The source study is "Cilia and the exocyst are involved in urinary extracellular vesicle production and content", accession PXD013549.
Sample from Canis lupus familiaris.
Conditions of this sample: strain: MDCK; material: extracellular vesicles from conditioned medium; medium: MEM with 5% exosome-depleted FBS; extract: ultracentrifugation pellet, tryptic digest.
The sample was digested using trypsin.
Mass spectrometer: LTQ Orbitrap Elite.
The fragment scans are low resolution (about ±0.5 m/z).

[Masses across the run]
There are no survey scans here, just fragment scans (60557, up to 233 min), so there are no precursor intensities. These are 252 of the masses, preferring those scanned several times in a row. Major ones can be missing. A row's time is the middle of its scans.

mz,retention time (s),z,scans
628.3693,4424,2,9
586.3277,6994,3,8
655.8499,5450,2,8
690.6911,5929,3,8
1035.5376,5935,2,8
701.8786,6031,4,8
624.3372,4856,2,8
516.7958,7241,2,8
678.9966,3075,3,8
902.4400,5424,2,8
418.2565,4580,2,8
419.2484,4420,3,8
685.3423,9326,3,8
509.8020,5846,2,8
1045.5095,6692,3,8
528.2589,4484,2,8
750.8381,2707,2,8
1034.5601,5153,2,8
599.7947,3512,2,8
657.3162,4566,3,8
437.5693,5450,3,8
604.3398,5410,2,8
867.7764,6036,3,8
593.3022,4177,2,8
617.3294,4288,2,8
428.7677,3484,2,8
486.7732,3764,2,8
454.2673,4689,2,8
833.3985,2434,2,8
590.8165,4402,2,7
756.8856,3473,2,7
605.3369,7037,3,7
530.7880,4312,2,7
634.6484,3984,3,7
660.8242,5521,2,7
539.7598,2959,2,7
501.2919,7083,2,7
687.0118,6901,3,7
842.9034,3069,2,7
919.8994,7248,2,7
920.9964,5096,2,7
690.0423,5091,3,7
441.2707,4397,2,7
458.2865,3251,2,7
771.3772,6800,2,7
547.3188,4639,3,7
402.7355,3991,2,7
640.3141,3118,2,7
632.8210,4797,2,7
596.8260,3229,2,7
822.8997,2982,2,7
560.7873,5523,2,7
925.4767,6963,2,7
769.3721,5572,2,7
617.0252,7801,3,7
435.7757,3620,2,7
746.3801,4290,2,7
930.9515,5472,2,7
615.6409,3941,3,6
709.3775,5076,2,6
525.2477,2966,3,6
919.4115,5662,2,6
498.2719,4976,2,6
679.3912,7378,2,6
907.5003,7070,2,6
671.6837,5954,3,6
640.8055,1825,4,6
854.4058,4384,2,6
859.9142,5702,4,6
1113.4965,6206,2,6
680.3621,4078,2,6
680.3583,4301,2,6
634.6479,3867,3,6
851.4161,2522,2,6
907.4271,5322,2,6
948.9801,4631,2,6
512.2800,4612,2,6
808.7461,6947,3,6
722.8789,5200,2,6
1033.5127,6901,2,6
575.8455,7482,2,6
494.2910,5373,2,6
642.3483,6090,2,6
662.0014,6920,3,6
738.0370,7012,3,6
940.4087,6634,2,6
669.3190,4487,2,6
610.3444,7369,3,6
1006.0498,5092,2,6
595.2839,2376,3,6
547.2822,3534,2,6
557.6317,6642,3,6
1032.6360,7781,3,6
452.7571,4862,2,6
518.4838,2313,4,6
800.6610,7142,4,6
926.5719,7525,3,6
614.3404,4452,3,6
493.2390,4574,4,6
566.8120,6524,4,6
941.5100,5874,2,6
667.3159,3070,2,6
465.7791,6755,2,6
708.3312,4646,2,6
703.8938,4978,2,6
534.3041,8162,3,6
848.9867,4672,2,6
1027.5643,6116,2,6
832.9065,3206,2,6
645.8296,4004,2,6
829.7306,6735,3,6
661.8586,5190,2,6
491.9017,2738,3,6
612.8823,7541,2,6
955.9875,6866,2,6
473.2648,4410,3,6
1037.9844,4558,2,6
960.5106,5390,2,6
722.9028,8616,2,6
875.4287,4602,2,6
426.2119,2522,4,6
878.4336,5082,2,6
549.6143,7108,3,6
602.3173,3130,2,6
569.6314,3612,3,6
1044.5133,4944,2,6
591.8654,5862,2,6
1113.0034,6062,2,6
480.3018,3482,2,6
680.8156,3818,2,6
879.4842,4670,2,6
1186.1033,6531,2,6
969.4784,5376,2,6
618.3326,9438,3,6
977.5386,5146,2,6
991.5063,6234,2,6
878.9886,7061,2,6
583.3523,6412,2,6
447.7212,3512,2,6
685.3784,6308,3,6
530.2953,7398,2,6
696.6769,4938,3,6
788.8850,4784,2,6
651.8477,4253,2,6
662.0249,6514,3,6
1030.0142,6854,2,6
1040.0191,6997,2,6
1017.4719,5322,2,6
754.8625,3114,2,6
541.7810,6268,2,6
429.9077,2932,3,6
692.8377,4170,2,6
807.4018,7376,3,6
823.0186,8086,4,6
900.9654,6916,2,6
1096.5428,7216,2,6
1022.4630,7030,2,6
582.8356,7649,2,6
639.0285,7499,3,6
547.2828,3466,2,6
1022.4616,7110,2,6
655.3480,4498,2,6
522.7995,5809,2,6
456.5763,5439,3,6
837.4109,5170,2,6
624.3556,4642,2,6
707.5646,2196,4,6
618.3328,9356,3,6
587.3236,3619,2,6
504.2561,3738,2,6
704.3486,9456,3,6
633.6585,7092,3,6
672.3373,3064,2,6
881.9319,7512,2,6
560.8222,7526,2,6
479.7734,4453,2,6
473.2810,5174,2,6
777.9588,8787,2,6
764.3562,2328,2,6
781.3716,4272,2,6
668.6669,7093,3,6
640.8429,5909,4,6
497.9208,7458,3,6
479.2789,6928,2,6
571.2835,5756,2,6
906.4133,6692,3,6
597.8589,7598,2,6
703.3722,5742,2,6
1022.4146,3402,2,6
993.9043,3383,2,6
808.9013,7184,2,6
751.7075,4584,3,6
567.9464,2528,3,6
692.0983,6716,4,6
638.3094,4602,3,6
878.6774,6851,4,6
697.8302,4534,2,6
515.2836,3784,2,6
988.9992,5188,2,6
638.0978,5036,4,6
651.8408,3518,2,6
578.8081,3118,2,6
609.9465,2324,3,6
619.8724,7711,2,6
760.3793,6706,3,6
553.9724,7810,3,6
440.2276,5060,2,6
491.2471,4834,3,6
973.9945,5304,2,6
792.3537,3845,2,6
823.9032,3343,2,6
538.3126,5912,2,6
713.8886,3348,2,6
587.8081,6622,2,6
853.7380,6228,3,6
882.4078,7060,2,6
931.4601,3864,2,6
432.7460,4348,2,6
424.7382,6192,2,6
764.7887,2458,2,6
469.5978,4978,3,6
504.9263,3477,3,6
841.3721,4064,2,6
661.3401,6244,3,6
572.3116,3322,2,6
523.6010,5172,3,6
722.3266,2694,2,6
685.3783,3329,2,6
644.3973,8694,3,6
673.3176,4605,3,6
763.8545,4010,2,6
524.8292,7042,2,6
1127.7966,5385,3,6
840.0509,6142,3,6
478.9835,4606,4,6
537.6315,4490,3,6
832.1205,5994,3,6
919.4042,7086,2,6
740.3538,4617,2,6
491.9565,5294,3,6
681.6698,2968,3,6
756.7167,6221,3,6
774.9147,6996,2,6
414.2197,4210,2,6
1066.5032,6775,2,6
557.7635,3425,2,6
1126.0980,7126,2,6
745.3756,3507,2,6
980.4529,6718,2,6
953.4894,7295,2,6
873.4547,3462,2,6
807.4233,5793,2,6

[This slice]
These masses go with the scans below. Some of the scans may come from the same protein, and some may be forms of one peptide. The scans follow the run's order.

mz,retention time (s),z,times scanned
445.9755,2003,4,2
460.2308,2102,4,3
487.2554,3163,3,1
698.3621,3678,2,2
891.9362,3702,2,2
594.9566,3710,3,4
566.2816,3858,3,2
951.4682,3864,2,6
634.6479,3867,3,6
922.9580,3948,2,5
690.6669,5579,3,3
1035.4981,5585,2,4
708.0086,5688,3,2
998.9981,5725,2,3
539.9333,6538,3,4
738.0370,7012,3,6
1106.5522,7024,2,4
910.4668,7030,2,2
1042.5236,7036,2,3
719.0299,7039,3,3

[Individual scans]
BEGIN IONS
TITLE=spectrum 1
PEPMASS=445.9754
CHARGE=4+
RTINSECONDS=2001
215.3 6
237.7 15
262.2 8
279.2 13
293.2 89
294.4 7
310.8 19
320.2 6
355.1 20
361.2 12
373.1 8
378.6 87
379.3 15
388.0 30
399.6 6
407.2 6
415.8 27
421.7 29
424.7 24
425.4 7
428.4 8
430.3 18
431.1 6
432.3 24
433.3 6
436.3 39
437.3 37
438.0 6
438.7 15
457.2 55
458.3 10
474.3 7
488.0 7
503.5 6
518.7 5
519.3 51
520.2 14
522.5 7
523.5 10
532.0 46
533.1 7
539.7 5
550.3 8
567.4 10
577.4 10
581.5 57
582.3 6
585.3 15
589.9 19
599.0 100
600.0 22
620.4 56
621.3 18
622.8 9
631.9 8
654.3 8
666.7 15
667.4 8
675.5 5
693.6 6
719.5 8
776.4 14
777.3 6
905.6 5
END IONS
Sequences that fit:
1) RYHQPGHEGVTSAVDK: firm
Protein: Tetraspanin (A0A8C0RS02)
Peak assignments: 262.2 y2 | 293.2 b4(2+) | 310.8 y6(2+) | 320.2 b2 | 355.1 b9(3+) | 361.2 y3 | 432.3 y4 | 433.3 y4 isotope | 438.7 b7(2+) | 457.2 b3 | 458.3 b3 isotope | 519.3 y5 | 520.2 y5 isotope | 532.0 b9(2+) | 550.3 y11(2+) | 567.4 b4-H2O | 581.5 b10(2+) | 585.3 b4 | 589.9 y12-H2O(2+) | 599.0 y12(2+) | 620.4 y6 | 621.3 y6 isotope | 622.8 b11-H2O(2+) | 631.9 b11(2+) | 675.5 b12(2+) | 719.5 y7 | 776.4 y8 | 777.3 y8 isotope | 905.6 y9

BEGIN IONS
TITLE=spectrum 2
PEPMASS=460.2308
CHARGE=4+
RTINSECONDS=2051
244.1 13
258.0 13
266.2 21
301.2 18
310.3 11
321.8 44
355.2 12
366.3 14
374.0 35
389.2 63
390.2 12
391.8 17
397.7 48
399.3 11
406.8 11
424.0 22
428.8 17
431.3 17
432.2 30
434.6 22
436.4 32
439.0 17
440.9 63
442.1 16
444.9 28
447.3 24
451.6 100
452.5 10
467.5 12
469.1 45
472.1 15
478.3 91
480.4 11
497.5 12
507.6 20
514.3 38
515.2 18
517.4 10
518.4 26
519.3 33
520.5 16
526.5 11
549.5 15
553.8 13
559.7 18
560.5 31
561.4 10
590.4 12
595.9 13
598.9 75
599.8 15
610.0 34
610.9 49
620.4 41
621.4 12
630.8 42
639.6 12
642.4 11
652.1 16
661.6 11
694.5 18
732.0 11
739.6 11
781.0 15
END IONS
Against scan 1, this peptide measures about 57.02 Da heavier. Recurring here: scan 1's y4, y5, y6 and y12(2+). Moved by the same mass, divided by the ion's charge: scan 1's b3 to 514.3, b4 to 642.4, b4(2+) to 321.8, b9(2+) to 560.5, b9(3+) to 374.0.
Sequences that fit:
1) (cam)-RYHQPGHEGVTSAVDK: tentative
2) RYH(cam)QPGHEGVTSAVDK: speculative
These differ only in where the modification sits.
Protein: Tetraspanin (A0A8C0RS02), if the peptide is right
Peak assignments (best match): 244.1 y2-H2O | 321.8 b4(2+) | 374.0 b9(3+) | 432.2 y4 | 440.9 b11(3+) | 514.3 b3 | 519.3 y5 | 520.5 y5 isotope | 560.5 b9(2+) | 598.9 y12(2+) | 610.0 b10(2+) | 620.4 y6 | 621.4 y6 isotope | 642.4 b4

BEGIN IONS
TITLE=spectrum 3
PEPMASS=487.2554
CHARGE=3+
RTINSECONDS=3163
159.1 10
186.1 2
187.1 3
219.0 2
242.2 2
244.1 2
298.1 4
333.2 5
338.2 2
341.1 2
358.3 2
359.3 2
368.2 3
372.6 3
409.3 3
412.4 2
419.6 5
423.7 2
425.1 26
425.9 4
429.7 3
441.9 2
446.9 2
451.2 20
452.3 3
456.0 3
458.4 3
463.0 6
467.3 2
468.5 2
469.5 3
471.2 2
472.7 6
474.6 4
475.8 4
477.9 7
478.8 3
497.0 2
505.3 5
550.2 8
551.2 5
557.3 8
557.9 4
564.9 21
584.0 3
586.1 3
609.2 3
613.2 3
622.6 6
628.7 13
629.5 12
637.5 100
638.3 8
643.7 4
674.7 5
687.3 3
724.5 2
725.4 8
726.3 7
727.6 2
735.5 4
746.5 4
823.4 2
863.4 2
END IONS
Sequences that fit:
1) SVC(cam)HLQK(cam)VFER: good
Protein: Annexin A2 (ANXA2, Q6TEQ7)
Peak assignments: 159.1 a2 | 187.1 b2 | 451.2 y3 | 452.3 y3 isotope | 550.2 y4 | 628.7 y9-H2O(2+) or y9-NH3(2+) | 637.5 y9(2+) | 725.4 b6 | 735.5 y5 | 863.4 y6

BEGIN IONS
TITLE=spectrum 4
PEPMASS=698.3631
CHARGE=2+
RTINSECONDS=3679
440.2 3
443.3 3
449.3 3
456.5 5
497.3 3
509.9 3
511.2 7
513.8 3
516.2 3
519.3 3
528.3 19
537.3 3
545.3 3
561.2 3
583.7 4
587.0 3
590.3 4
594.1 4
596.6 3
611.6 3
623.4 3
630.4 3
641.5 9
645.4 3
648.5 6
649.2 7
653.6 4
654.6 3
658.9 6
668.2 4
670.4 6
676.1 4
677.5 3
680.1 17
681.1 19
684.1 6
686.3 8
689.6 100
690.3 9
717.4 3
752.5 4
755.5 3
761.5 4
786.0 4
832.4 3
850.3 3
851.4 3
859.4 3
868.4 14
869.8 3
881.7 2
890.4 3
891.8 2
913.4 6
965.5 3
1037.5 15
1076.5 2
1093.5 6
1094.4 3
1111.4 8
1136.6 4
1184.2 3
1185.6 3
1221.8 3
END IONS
Sequences that fit:
1) QRQDIAFAYQR: firm
Protein: Annexin A2 (ANXA2, Q6TEQ7)
Peak assignments: 511.2 b4-NH3 | 519.3 y4-H2O | 528.3 b4 | 537.3 y4 | 623.4 b5-H2O | 641.5 b5 | 689.6 parent-H2O(2+) | 690.3 parent-NH3(2+) | 755.5 y6 | 859.4 b7 | 868.4 y7 | 913.4 b8-NH3 | 965.5 y8-H2O | 1076.5 b9-NH3 | 1111.4 y9

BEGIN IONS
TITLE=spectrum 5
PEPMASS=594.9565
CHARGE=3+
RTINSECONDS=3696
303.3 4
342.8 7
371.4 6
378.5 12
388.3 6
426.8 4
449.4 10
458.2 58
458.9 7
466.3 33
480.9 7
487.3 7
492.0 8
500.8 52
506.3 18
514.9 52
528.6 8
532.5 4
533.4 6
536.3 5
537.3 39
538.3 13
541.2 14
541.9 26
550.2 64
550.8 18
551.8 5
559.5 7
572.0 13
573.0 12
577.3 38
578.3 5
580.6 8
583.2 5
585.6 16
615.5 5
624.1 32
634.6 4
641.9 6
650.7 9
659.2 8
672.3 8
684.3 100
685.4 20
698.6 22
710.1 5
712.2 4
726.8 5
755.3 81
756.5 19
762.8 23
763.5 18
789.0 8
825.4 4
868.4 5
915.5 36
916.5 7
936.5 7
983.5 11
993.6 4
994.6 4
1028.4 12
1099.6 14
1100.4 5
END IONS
Compared with scan 4, this peptide measures about 387.14 Da heavier. Shared peaks include that scan's y4, y6 and y7. Moved by the same mass: that scan's b4 to 915.5 (b7 here), b5 to 1028.4 (b8 here).
Sequences that fit:
1) (cam)-SNEQRQDIAFAYQR: fair
Protein: Annexin A2 (ANXA2, Q6TEQ7), if the peptide is right
Peak assignments: 303.3 y2 | 342.8 y5(2+) | 378.5 y6(2+) | 388.3 b3 | 458.2 b7(2+) | 466.3 y3 | 514.9 b8(2+) | 537.3 y4 | 538.3 y4 isotope | 541.2 b9-H2O(2+) or y13-H2O(3+) | 550.2 b9(2+) | 624.1 b10(2+) | 634.6 y10(2+) | 659.2 b11(2+) | 672.3 b5 | 684.3 y5 | 685.4 y5 isotope | 698.6 y11(2+) | 755.3 y6 | 756.5 y6 isotope | 762.8 y12(2+) | 868.4 y7 | 915.5 b7 | 916.5 b7 isotope | 983.5 y8 | 1028.4 b8 | 1099.6 b9

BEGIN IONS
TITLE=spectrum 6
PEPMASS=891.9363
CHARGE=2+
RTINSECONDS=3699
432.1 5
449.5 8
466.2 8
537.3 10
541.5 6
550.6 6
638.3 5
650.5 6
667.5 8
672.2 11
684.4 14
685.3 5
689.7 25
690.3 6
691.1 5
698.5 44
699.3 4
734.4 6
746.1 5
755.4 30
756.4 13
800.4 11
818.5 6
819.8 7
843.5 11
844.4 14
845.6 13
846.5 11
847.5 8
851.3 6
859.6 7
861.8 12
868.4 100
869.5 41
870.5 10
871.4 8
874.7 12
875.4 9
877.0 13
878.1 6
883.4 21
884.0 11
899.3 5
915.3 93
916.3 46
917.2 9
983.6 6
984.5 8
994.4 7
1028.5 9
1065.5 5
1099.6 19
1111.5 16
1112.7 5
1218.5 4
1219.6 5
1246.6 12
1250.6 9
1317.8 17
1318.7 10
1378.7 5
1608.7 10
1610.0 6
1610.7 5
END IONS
Against scan 4, the neutral mass is about 387.15 Da heavier. The peaks in common include that scan's y4, y6, y7 and y9. Shifted by that mass: that scan's b4 to 915.3 (b7 here), b5 to 1028.5 (b8 here), b7 to 1246.6 (b10 here).
Sequences that fit:
1) (cam)-SNEQRQDIAFAYQR: good
Protein: Annexin A2 (ANXA2, Q6TEQ7)
Peak assignments: 466.2 y3 | 537.3 y4 | 672.2 b5 | 684.4 y5 | 685.3 y5 isotope | 698.5 y11(2+) | 755.4 y6 | 756.4 y6 isotope | 800.4 b6 | 819.8 y13(2+) | 868.4 y7 | 869.5 y7 isotope | 915.3 b7 | 916.3 b7 isotope | 983.6 y8 | 1028.5 b8 | 1099.6 b9 | 1111.5 y9 | 1218.5 a10 | 1246.6 b10 | 1250.6 y10-NH3 | 1317.8 b11 | 1318.7 b11 isotope | 1378.7 y11-NH3 | 1608.7 b13

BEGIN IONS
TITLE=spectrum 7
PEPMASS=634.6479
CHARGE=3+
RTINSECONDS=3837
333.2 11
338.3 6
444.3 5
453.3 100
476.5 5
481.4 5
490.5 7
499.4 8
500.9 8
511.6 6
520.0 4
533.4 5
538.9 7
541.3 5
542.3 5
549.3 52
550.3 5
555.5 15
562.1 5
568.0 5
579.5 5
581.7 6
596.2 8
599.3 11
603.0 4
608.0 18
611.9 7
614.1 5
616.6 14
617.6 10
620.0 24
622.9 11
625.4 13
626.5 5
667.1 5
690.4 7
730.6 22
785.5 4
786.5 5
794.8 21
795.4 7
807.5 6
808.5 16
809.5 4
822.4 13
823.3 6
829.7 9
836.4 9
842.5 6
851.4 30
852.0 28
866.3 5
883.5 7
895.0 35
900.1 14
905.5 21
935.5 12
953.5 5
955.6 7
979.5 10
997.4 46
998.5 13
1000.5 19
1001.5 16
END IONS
Sequences that fit:
1) LSLEGDH(cam)STPPSAYGSVK: tentative
2) LSLEGD(cam)HSTPPSAYGSVK: speculative
These differ only in where the modification sits.
Protein: Annexin A2 (ANXA2, Q6TEQ7), if the peptide is right
Peak assignments (best match): 333.2 y3 | 453.3 y9(2+) | 499.4 b9(2+) | 730.6 y14(2+) | 785.5 b15(2+) | 794.8 y15(2+) | 808.5 y8 | 851.4 y16(2+) | 895.0 y17(2+) | 905.5 y9 | 979.5 b9-H2O | 997.4 b9 | 998.5 b9 isotope

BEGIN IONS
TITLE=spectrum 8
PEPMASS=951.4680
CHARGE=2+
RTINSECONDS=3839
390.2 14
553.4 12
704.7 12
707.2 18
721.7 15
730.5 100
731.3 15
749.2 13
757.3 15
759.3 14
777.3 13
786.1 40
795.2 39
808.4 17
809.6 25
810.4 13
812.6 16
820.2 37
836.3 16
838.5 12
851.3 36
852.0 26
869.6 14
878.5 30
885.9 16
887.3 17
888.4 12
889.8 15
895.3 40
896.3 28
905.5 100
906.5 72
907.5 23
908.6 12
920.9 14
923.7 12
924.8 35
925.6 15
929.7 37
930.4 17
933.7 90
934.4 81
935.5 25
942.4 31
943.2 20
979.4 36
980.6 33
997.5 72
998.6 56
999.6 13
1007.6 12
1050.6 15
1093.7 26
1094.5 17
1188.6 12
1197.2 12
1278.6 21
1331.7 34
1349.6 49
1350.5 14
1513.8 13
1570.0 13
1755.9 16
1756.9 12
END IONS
Sequences that fit:
1) LSLEGDH(cam)STPPSAYGSVK: tentative
2) LSLEGD(cam)HSTPPSAYGSVK: speculative
These differ only in where the modification sits.
Protein: Annexin A2 (ANXA2, Q6TEQ7), if the peptide is right
Peak assignments (best match): 390.2 y4 | 553.4 y5 | 730.5 y14(2+) | 795.2 y15(2+) | 808.4 y8 | 809.6 b7 | 810.4 b7 isotope | 851.3 y16(2+) | 878.5 b8-H2O or b17(2+) | 895.3 y17(2+) | 905.5 y9 | 906.5 y9 isotope | 942.4 parent-H2O(2+) | 979.4 b9-H2O | 997.5 b9 | 998.6 b9 isotope | 1093.7 y11 | 1278.6 b12 | 1331.7 b13-H2O | 1349.6 b13 | 1350.5 b13 isotope | 1755.9 b17 | 1756.9 b17 isotope

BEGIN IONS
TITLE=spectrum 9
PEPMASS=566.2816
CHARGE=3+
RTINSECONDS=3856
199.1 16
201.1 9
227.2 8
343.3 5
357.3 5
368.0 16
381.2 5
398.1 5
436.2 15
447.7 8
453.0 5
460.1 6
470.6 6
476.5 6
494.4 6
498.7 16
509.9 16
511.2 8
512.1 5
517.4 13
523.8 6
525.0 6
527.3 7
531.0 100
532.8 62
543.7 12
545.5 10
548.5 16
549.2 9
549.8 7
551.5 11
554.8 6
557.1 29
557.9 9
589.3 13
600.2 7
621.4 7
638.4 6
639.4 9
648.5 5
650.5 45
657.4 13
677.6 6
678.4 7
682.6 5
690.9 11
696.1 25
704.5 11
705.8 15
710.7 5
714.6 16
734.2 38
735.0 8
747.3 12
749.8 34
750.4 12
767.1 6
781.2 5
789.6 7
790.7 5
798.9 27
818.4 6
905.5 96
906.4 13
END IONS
Sequences that fit:
1) TPAQYDASELK(cam)ASMK: tentative
2) TPAQYDASELKASM(cam)K: speculative
These differ only in where the modification sits.
Protein: Annexin A2 (ANXA2, Q6TEQ7), if the peptide is right
Peak assignments (best match): 199.1 b2 | 381.2 b4-NH3 | 398.1 b4 | 436.2 y4 | 511.2 y9(2+) | 532.8 y14(3+) | 621.4 y5 | 650.5 y11(2+) | 714.6 y12(2+) | 734.2 y6 | 747.3 b7 | 749.8 y13(2+) | 798.9 y14(2+)

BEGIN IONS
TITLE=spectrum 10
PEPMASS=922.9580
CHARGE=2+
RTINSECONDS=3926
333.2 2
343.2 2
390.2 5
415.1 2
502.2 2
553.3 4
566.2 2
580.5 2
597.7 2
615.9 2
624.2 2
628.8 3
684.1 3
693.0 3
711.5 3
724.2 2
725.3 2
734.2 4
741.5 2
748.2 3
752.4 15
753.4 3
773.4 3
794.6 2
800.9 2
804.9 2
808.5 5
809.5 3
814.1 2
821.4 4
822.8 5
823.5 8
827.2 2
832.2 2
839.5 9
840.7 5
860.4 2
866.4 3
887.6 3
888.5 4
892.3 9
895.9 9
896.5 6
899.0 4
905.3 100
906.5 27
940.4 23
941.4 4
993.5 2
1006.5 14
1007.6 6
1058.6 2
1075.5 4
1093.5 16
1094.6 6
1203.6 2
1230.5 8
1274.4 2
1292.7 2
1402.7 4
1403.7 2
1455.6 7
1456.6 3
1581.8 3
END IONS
Sequences that fit:
1) LSLEGDHSTPPSAYGSVK: firm
Protein: Annexin A2 (ANXA2, Q6TEQ7)
Peak assignments: 333.2 y3 | 390.2 y4 | 553.3 y5 | 615.9 y12(2+) | 711.5 y7 | 752.4 b7 | 753.4 b7 isotope | 808.5 y8 | 809.5 y8 isotope | 821.4 b8-H2O | 839.5 b8 | 866.4 y17(2+) | 887.6 y9-H2O | 888.5 y9-NH3 | 905.3 y9 | 906.5 y9 isotope | 940.4 b9 | 941.4 b9 isotope | 1006.5 y10 | 1007.6 y10 isotope | 1075.5 y11-H2O | 1093.5 y11 | 1094.6 y11 isotope | 1203.6 b12-H2O | 1230.5 y12 | 1292.7 b13 | 1402.7 y14 | 1403.7 y14 isotope | 1455.6 b14 | 1456.6 b14 isotope | 1581.8 b16-H2O

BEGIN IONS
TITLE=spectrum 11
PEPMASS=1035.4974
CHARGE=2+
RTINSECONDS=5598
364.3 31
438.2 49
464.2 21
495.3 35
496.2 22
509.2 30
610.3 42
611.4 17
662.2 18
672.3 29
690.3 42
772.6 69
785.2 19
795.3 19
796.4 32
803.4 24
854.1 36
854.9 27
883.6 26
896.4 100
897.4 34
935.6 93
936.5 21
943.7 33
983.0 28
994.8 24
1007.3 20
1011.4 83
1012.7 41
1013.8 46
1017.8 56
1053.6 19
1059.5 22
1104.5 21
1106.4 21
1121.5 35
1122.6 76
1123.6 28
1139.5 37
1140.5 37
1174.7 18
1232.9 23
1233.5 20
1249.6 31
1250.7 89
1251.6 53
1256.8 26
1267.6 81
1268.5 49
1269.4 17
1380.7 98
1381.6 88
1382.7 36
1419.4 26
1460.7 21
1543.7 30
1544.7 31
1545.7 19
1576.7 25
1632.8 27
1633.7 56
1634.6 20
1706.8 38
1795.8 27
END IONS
Sequences that fit:
1) SLYYYIQQDTK(cam)GDYQK: fair
Protein: Annexin A2 (ANXA2, Q6TEQ7), if the peptide is right
Peak assignments: 364.3 b3 | 438.2 y3 | 509.2 b4-H2O | 610.3 y5 | 611.4 y5 isotope | 662.2 a5 | 672.3 b5-H2O | 690.3 b5 | 772.6 y12(2+) | 785.2 b6-H2O | 795.3 y6 | 803.4 b6 | 854.1 y13(2+) | 896.4 y7 | 897.4 y7 isotope | 935.6 y14(2+) | 983.0 y15-H2O(2+) | 1011.4 y8 | 1059.5 b8 | 1139.5 y9 | 1174.7 b9 | 1267.6 y10 | 1268.5 y10 isotope | 1380.7 y11 | 1381.6 y11 isotope | 1460.7 b11 | 1543.7 y12 | 1544.7 y12 isotope | 1632.8 b13 | 1706.8 y13 | 1795.8 b14

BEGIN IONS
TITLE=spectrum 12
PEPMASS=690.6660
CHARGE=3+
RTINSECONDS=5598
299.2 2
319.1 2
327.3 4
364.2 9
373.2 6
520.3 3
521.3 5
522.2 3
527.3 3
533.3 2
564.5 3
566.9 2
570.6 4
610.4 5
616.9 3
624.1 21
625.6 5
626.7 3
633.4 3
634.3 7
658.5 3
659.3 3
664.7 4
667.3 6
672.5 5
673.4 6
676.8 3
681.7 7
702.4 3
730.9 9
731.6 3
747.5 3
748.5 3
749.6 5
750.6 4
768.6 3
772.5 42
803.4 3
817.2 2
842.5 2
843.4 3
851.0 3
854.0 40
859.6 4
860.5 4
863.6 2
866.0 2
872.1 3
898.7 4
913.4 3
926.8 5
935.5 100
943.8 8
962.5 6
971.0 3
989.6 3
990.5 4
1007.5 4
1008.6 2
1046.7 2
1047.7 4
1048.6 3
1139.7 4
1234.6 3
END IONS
Sequences that fit:
1) SLYYYIQQDTKGD(cam)YQK: fair
2) SLYYYIQQDTK(cam)GDYQK: speculative
3) SLYYYIQQD(cam)TKGDYQK: speculative
These differ only in where the modification sits.
Protein: Annexin A2 (ANXA2, Q6TEQ7)
Peak assignments (best match): 364.2 b3 | 527.3 b4 | 570.6 y9(2+) | 610.4 y4 | 624.1 y14(3+) | 634.3 y10(2+) | 667.3 y5 | 702.4 b11(2+) | 730.9 b12(2+) | 772.5 y12(2+) | 803.4 b6 | 854.0 y13(2+) | 935.5 y14(2+) | 962.5 b15(2+) | 1139.7 y9

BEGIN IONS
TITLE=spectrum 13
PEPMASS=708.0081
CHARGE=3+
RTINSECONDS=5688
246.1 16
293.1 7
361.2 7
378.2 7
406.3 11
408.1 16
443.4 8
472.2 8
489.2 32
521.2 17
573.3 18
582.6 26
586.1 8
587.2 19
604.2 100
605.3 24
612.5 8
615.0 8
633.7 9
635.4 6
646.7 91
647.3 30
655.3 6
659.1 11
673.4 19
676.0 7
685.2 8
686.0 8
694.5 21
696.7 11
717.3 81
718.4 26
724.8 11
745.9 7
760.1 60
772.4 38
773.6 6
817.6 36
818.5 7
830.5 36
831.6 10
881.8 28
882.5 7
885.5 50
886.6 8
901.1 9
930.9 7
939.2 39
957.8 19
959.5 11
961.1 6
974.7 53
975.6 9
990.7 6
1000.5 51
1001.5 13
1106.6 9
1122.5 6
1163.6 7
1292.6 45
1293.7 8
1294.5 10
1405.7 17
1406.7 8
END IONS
Sequences that fit:
1) (cam)-RAEDGSVIDYELIDQDAR: tentative
2) RAED(cam)GSVIDYELIDQDAR: speculative
3) RAE(cam)DGSVIDYELIDQDAR: speculative
These differ only in where the modification sits.
Protein: Annexin A2 (ANXA2, Q6TEQ7), if the peptide is right
Peak assignments (best match): 246.1 y2 | 361.2 y3 | 443.4 b8(2+) | 472.2 y4-NH3 | 489.2 y4 | 573.3 b10-H2O(2+) | 582.6 b10(2+) | 587.2 y5-NH3 | 604.2 y5 | 605.3 y5 isotope | 646.7 b11(2+) | 655.3 b6-H2O | 673.4 b6 | 676.0 y11(2+) | 694.5 b12-H2O(2+) | 717.3 y6 | 718.4 y6 isotope | 760.1 b13(2+) | 772.4 b7 | 773.6 b7 isotope | 817.6 b14(2+) | 830.5 y7 | 831.6 y7 isotope | 881.8 b15(2+) | 885.5 b8 | 886.6 b8 isotope | 939.2 b16(2+) | 959.5 y8 | 974.7 b17(2+) | 1000.5 b9 | 1001.5 b9 isotope | 1122.5 y9 | 1163.6 b10 | 1292.6 b11 | 1293.7 b11 isotope | 1405.7 b12 | 1406.7 b12 isotope

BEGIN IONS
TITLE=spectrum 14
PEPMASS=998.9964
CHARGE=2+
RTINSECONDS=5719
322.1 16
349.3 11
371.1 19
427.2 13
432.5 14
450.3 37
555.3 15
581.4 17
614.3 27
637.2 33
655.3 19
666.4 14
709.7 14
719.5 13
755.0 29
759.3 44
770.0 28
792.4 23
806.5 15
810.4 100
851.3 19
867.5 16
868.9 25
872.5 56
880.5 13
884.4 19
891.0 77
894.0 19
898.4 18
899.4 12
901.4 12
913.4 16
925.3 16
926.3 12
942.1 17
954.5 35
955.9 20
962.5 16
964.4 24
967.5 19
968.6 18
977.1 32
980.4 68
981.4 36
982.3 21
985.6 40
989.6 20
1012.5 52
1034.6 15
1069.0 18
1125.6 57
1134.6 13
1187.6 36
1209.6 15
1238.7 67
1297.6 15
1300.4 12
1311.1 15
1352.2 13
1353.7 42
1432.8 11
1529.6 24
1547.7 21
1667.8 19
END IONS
Sequences that fit:
1) TDLEK(cam)DIISDTSGDFRK: fair
2) TDLE(cam)KDIISDTSGDFRK: speculative
These differ only in where the modification sits.
Protein: Annexin A2 (ANXA2, Q6TEQ7)
Peak assignments (best match): 450.3 y3 | 759.3 b6 | 770.0 y13(2+) | 792.4 y7-H2O | 810.4 y7 | 872.5 b7 | 891.0 y15(2+) | 925.3 y8 | 967.5 b8-H2O | 985.6 b8 | 1012.5 y9 | 1125.6 y10 | 1187.6 b10 | 1238.7 y11 | 1353.7 y12 | 1432.8 b13 | 1529.6 b14-H2O | 1547.7 b14 | 1667.8 y14

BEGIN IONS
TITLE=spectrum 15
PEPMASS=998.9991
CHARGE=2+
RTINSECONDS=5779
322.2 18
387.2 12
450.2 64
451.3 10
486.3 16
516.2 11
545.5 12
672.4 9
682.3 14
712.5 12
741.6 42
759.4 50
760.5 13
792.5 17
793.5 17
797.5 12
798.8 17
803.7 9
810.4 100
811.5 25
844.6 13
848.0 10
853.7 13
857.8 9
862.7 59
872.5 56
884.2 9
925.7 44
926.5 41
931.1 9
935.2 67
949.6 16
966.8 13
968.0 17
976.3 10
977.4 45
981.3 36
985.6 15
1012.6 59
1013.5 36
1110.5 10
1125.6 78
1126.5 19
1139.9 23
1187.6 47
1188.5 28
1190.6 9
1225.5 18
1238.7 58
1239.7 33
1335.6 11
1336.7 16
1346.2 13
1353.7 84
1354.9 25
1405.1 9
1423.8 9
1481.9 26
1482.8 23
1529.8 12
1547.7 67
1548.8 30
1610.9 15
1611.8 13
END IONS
Sequences that fit:
1) (cam)-TDLEKDIISDTSGDFRK: fair
2) TD(cam)LEKDIISDTSGDFRK: speculative
These differ only in where the modification sits.
Protein: Annexin A2 (ANXA2, Q6TEQ7), if the peptide is right
Peak assignments (best match): 387.2 b3 | 450.2 y3 | 451.3 y3 isotope | 516.2 b4 | 741.6 y13(2+) | 759.4 b6 | 760.5 b6 isotope | 792.5 y7-H2O | 810.4 y7 | 811.5 y7 isotope | 844.6 a7 | 848.0 b15(2+) | 862.7 y15(2+) | 872.5 b7 | 985.6 b8 | 1012.6 y9 | 1013.5 y9 isotope | 1125.6 y10 | 1126.5 y10 isotope | 1187.6 b10 | 1188.5 b10 isotope | 1238.7 y11 | 1239.7 y11 isotope | 1336.7 y12-NH3 | 1353.7 y12 | 1354.9 y12 isotope | 1481.9 y13 | 1482.8 y13 isotope | 1529.8 b14-H2O | 1547.7 b14 | 1548.8 b14 isotope | 1610.9 y14 | 1611.8 y14 isotope

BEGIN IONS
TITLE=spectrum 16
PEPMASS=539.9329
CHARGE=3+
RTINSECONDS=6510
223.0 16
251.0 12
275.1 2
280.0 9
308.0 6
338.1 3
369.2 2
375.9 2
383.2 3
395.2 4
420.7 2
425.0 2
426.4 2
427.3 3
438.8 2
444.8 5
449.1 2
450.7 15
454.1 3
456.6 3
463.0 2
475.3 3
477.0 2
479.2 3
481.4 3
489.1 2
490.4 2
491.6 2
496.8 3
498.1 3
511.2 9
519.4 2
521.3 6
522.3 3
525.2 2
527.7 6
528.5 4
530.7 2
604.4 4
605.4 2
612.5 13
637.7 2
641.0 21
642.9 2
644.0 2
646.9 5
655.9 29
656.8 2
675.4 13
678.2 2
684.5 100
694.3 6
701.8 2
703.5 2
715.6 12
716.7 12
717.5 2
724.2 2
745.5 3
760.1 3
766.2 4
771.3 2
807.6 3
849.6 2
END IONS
Sequences that fit:
1) SYSPYDM(cam)LESIKK: speculative
2) SYSPYD(cam)MLESIKK: speculative
3) (cam)-SYSPYDMLESIKK: speculative
These differ only in where the modification sits.
Protein: Annexin A2 (ANXA2, Q6TEQ7), if the peptide is right
Peak assignments (best match): 223.0 a2 | 251.0 b2 | 275.1 y2 | 338.1 b3 | 475.3 y4 | 511.2 y8(2+) or y12(3+) | 604.4 y5 | 641.0 y10(2+) | 675.4 y11-H2O(2+) | 684.5 y11(2+)

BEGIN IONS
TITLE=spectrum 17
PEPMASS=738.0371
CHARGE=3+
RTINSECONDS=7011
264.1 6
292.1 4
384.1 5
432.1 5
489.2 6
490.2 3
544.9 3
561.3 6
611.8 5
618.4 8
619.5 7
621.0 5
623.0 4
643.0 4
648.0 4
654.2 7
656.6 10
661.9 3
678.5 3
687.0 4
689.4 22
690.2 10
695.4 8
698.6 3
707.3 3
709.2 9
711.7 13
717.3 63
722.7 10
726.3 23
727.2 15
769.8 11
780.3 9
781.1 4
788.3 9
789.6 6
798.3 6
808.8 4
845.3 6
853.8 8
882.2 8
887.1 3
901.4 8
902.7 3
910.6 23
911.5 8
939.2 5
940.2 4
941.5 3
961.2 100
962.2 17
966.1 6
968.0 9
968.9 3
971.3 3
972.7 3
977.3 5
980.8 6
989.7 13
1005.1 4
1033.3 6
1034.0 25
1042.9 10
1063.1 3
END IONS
Sequences that fit:
1) (cam)-AYTNFDAERDALNIETAIK: good
Protein: Annexin A2 (ANXA2, Q6TEQ7)
Peak assignments: 264.1 a2 | 292.1 b2 | 432.1 y4 | 561.3 y5 | 654.2 b5 | 656.6 b11(2+) | 687.0 y12(2+) | 722.7 y13(2+) | 769.8 b13(2+) | 780.3 y14(2+) | 788.3 y7 | 882.2 b15-H2O(2+) or b15-NH3(2+) | 901.4 y8 | 910.6 y16(2+) | 961.2 y17(2+) | 968.0 b17-H2O(2+) | 1042.9 y18(2+)

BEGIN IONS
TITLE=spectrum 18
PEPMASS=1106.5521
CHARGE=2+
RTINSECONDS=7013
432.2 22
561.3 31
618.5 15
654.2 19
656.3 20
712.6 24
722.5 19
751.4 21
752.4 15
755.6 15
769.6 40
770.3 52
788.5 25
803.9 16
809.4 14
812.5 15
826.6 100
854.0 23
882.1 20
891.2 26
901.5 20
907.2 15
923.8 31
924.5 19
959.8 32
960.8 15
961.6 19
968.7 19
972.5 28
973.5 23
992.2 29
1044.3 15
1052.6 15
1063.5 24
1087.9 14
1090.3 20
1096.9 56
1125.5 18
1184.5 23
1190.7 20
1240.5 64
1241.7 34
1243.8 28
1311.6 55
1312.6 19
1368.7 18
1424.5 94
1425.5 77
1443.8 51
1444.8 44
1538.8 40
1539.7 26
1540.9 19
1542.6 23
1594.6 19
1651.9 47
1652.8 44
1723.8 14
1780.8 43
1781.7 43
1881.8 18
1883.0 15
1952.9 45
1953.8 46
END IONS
The same neutral mass as scan 17, in a different charge state and at about the same time. Shared peaks include that scan's b5, y4, y5, y7, y8 and y13(2+).
Sequences that fit:
1) (cam)-AYTNFDAERDALNIETAIK: fair
Protein: Annexin A2 (ANXA2, Q6TEQ7), if the peptide is right
Peak assignments: 432.2 y4 | 561.3 y5 | 654.2 b5 | 656.3 b11(2+) or y6-H2O | 722.5 y13(2+) | 751.4 b6-H2O | 788.5 y7 | 826.6 b14(2+) | 901.5 y8 | 972.5 y9 | 1125.5 b9 | 1240.5 b10 | 1243.8 y11 | 1311.6 b11 | 1312.6 b11 isotope | 1424.5 b12 | 1425.5 b12 isotope | 1443.8 y13 | 1444.8 y13 isotope | 1538.8 b13 | 1539.7 b13 isotope | 1651.9 b14 | 1652.8 b14 isotope | 1780.8 b15 | 1781.7 b15 isotope | 1881.8 b16 | 1883.0 b16 isotope | 1952.9 b17 | 1953.8 b17 isotope

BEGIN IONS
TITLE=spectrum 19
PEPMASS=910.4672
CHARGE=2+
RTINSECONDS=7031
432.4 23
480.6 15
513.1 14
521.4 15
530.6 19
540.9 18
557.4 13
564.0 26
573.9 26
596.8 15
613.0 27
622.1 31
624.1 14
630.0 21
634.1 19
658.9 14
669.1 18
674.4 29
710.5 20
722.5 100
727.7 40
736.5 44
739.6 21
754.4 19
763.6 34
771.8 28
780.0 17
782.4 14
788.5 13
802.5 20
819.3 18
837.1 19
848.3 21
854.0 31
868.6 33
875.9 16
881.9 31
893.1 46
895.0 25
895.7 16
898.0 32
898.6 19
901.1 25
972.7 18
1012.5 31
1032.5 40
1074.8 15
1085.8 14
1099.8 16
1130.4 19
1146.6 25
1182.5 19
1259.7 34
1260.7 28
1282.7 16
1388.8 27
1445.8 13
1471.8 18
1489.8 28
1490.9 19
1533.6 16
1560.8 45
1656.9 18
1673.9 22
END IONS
Compared with scan 17, the neutral mass is about 392.17 Da lighter. Recurring here: scan 17's y4, y7, y13(2+) and y14(2+). Shifted by that mass, divided by the ion's charge: that scan's b13(2+) to 573.9 (b10(2+) here).
Sequences that fit:
1) NFDAERDALNIETAIK: firm
Protein: Annexin A2 (ANXA2, Q6TEQ7)
Peak assignments: 432.4 y4 | 573.9 b10(2+) | 674.4 y6 | 722.5 y13(2+) | 780.0 y14(2+) | 788.5 y7 | 848.3 b7 | 972.7 y9 | 1032.5 b9 | 1146.6 b10 | 1259.7 b11 | 1260.7 b11 isotope | 1388.8 b12 | 1471.8 b13-H2O | 1489.8 b13 | 1490.9 b13 isotope | 1560.8 b14 | 1656.9 b15-NH3 | 1673.9 b15

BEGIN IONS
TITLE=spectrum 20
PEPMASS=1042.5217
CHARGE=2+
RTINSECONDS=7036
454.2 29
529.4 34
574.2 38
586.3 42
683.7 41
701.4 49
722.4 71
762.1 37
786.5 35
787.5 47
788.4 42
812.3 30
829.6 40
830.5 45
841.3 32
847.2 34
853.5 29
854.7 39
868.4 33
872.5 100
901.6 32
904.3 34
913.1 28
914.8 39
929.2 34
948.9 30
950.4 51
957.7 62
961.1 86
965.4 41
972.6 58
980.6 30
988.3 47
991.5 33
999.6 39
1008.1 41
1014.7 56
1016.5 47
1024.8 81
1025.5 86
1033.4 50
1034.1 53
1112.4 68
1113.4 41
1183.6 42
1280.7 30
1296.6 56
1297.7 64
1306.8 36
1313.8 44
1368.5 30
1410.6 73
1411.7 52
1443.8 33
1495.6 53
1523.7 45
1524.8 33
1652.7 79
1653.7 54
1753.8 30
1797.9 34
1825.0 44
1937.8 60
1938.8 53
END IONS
Relative to scan 17, this peptide measures about 128.06 Da lighter. Shared peaks include that scan's y8, y13(2+) and y17(2+).
Sequences that fit:
1) YTNFDAERDALNIETAIK: firm
Protein: Annexin A2 (ANXA2, Q6TEQ7)
Peak assignments: 722.4 y13(2+) | 841.3 b7 | 853.5 y15(2+) | 901.6 y8 | 913.1 b16(2+) | 961.1 y17(2+) | 972.6 y9 | 1033.4 parent-H2O(2+) | 1112.4 b9 | 1113.4 b9 isotope | 1296.6 b11 | 1410.6 b12 | 1411.7 b12 isotope | 1443.8 y13 | 1523.7 b13 | 1524.8 b13 isotope | 1652.7 b14 | 1653.7 b14 isotope | 1753.8 b15 | 1825.0 b16

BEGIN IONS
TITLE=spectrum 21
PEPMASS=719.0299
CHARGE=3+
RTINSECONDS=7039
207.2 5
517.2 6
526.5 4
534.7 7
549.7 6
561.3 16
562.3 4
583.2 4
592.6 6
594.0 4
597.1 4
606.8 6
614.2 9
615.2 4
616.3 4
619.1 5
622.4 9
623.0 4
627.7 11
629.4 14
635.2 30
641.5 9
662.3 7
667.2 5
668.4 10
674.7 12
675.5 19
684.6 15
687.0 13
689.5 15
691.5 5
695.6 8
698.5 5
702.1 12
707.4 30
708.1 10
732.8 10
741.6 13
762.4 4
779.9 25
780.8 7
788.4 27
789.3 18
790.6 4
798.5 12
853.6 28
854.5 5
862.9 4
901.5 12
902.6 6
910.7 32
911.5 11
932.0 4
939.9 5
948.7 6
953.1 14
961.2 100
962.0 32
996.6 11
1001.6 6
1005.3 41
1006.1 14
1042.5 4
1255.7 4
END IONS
Against scan 17, this peptide measures about 57.02 Da lighter. Recurring here: scan 17's y5, y7, y8, y12(2+), y14(2+), y16(2+), y17(2+) and y18(2+). Shifted by that mass, divided by the ion's charge: scan 17's b5 to 597.1, b11(2+) to 627.7, b13(2+) to 741.6.
Sequences that fit:
1) AYTNFDAERDALNIETAIK: firm
Protein: Annexin A2 (ANXA2, Q6TEQ7)
Peak assignments: 207.2 a2 | 534.7 b9(2+) | 561.3 y5 | 562.3 y5 isotope | 583.2 b10-H2O(2+) | 597.1 b5 | 622.4 y11(2+) | 627.7 b11(2+) | 675.5 b12-H2O(2+) | 684.6 b12(2+) | 687.0 y12(2+) | 732.8 b13-NH3(2+) or b13-H2O(2+) | 741.6 b13(2+) | 779.9 y14(2+) | 788.4 y7 | 789.3 y7 isotope | 853.6 y15(2+) or b15-H2O(2+) | 901.5 y8 | 902.6 y8 isotope | 910.7 y16(2+) | 948.7 b17(2+) | 961.2 y17(2+) | 1005.3 b18(2+) | 1042.5 y18(2+)

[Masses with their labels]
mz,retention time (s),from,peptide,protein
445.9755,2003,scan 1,RYHQPGHEGVTSAVDK,Tetraspanin (A0A8C0RS02)
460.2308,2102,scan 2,(cam)-RYHQPGHEGVTSAVDK (uncertain),"Tetraspanin (A0A8C0RS02), if the peptide is right"
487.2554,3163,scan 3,SVC(cam)HLQK(cam)VFER,ANXA2
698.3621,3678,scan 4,QRQDIAFAYQR,ANXA2
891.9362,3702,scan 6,(cam)-SNEQRQDIAFAYQR,ANXA2
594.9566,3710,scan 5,(cam)-SNEQRQDIAFAYQR (uncertain),"ANXA2, if the peptide is right"
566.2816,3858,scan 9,TPAQYDASELK(cam)ASMK (uncertain),"ANXA2, if the peptide is right"
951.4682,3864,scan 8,LSLEGDH(cam)STPPSAYGSVK (only a guess),"ANXA2, if the peptide is right"
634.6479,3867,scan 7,LSLEGDH(cam)STPPSAYGSVK (only a guess),"ANXA2, if the peptide is right"
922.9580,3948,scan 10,LSLEGDHSTPPSAYGSVK,ANXA2
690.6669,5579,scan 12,SLYYYIQQDTKGD(cam)YQK (site uncertain),ANXA2
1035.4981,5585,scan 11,SLYYYIQQDTK(cam)GDYQK (uncertain),"ANXA2, if the peptide is right"
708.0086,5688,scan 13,(cam)-RAEDGSVIDYELIDQDAR (uncertain),"ANXA2, if the peptide is right"
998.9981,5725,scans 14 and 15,TDLEK(cam)DIISDTSGDFRK (site uncertain),ANXA2
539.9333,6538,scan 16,SYSPYDM(cam)LESIKK (only a guess),"ANXA2, if the peptide is right"
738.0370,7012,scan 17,(cam)-AYTNFDAERDALNIETAIK,ANXA2
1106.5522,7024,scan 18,(cam)-AYTNFDAERDALNIETAIK (uncertain),"ANXA2, if the peptide is right"
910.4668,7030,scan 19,NFDAERDALNIETAIK,ANXA2
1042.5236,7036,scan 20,YTNFDAERDALNIETAIK,ANXA2
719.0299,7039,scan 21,AYTNFDAERDALNIETAIK,ANXA2

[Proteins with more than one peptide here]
- Scans 3, 4, 6, 10, 12, 14, 17, 19, 20 and 21: 9 peptides of Annexin A2 (ANXA2, Q6TEQ7). These scans cover residues 11-47, 64-77, 153-169, 221-231 and 314-329 of its 339 residues. Scans 5, 7, 8, 9, 11, 13, 15, 16 and 18 may belong here too.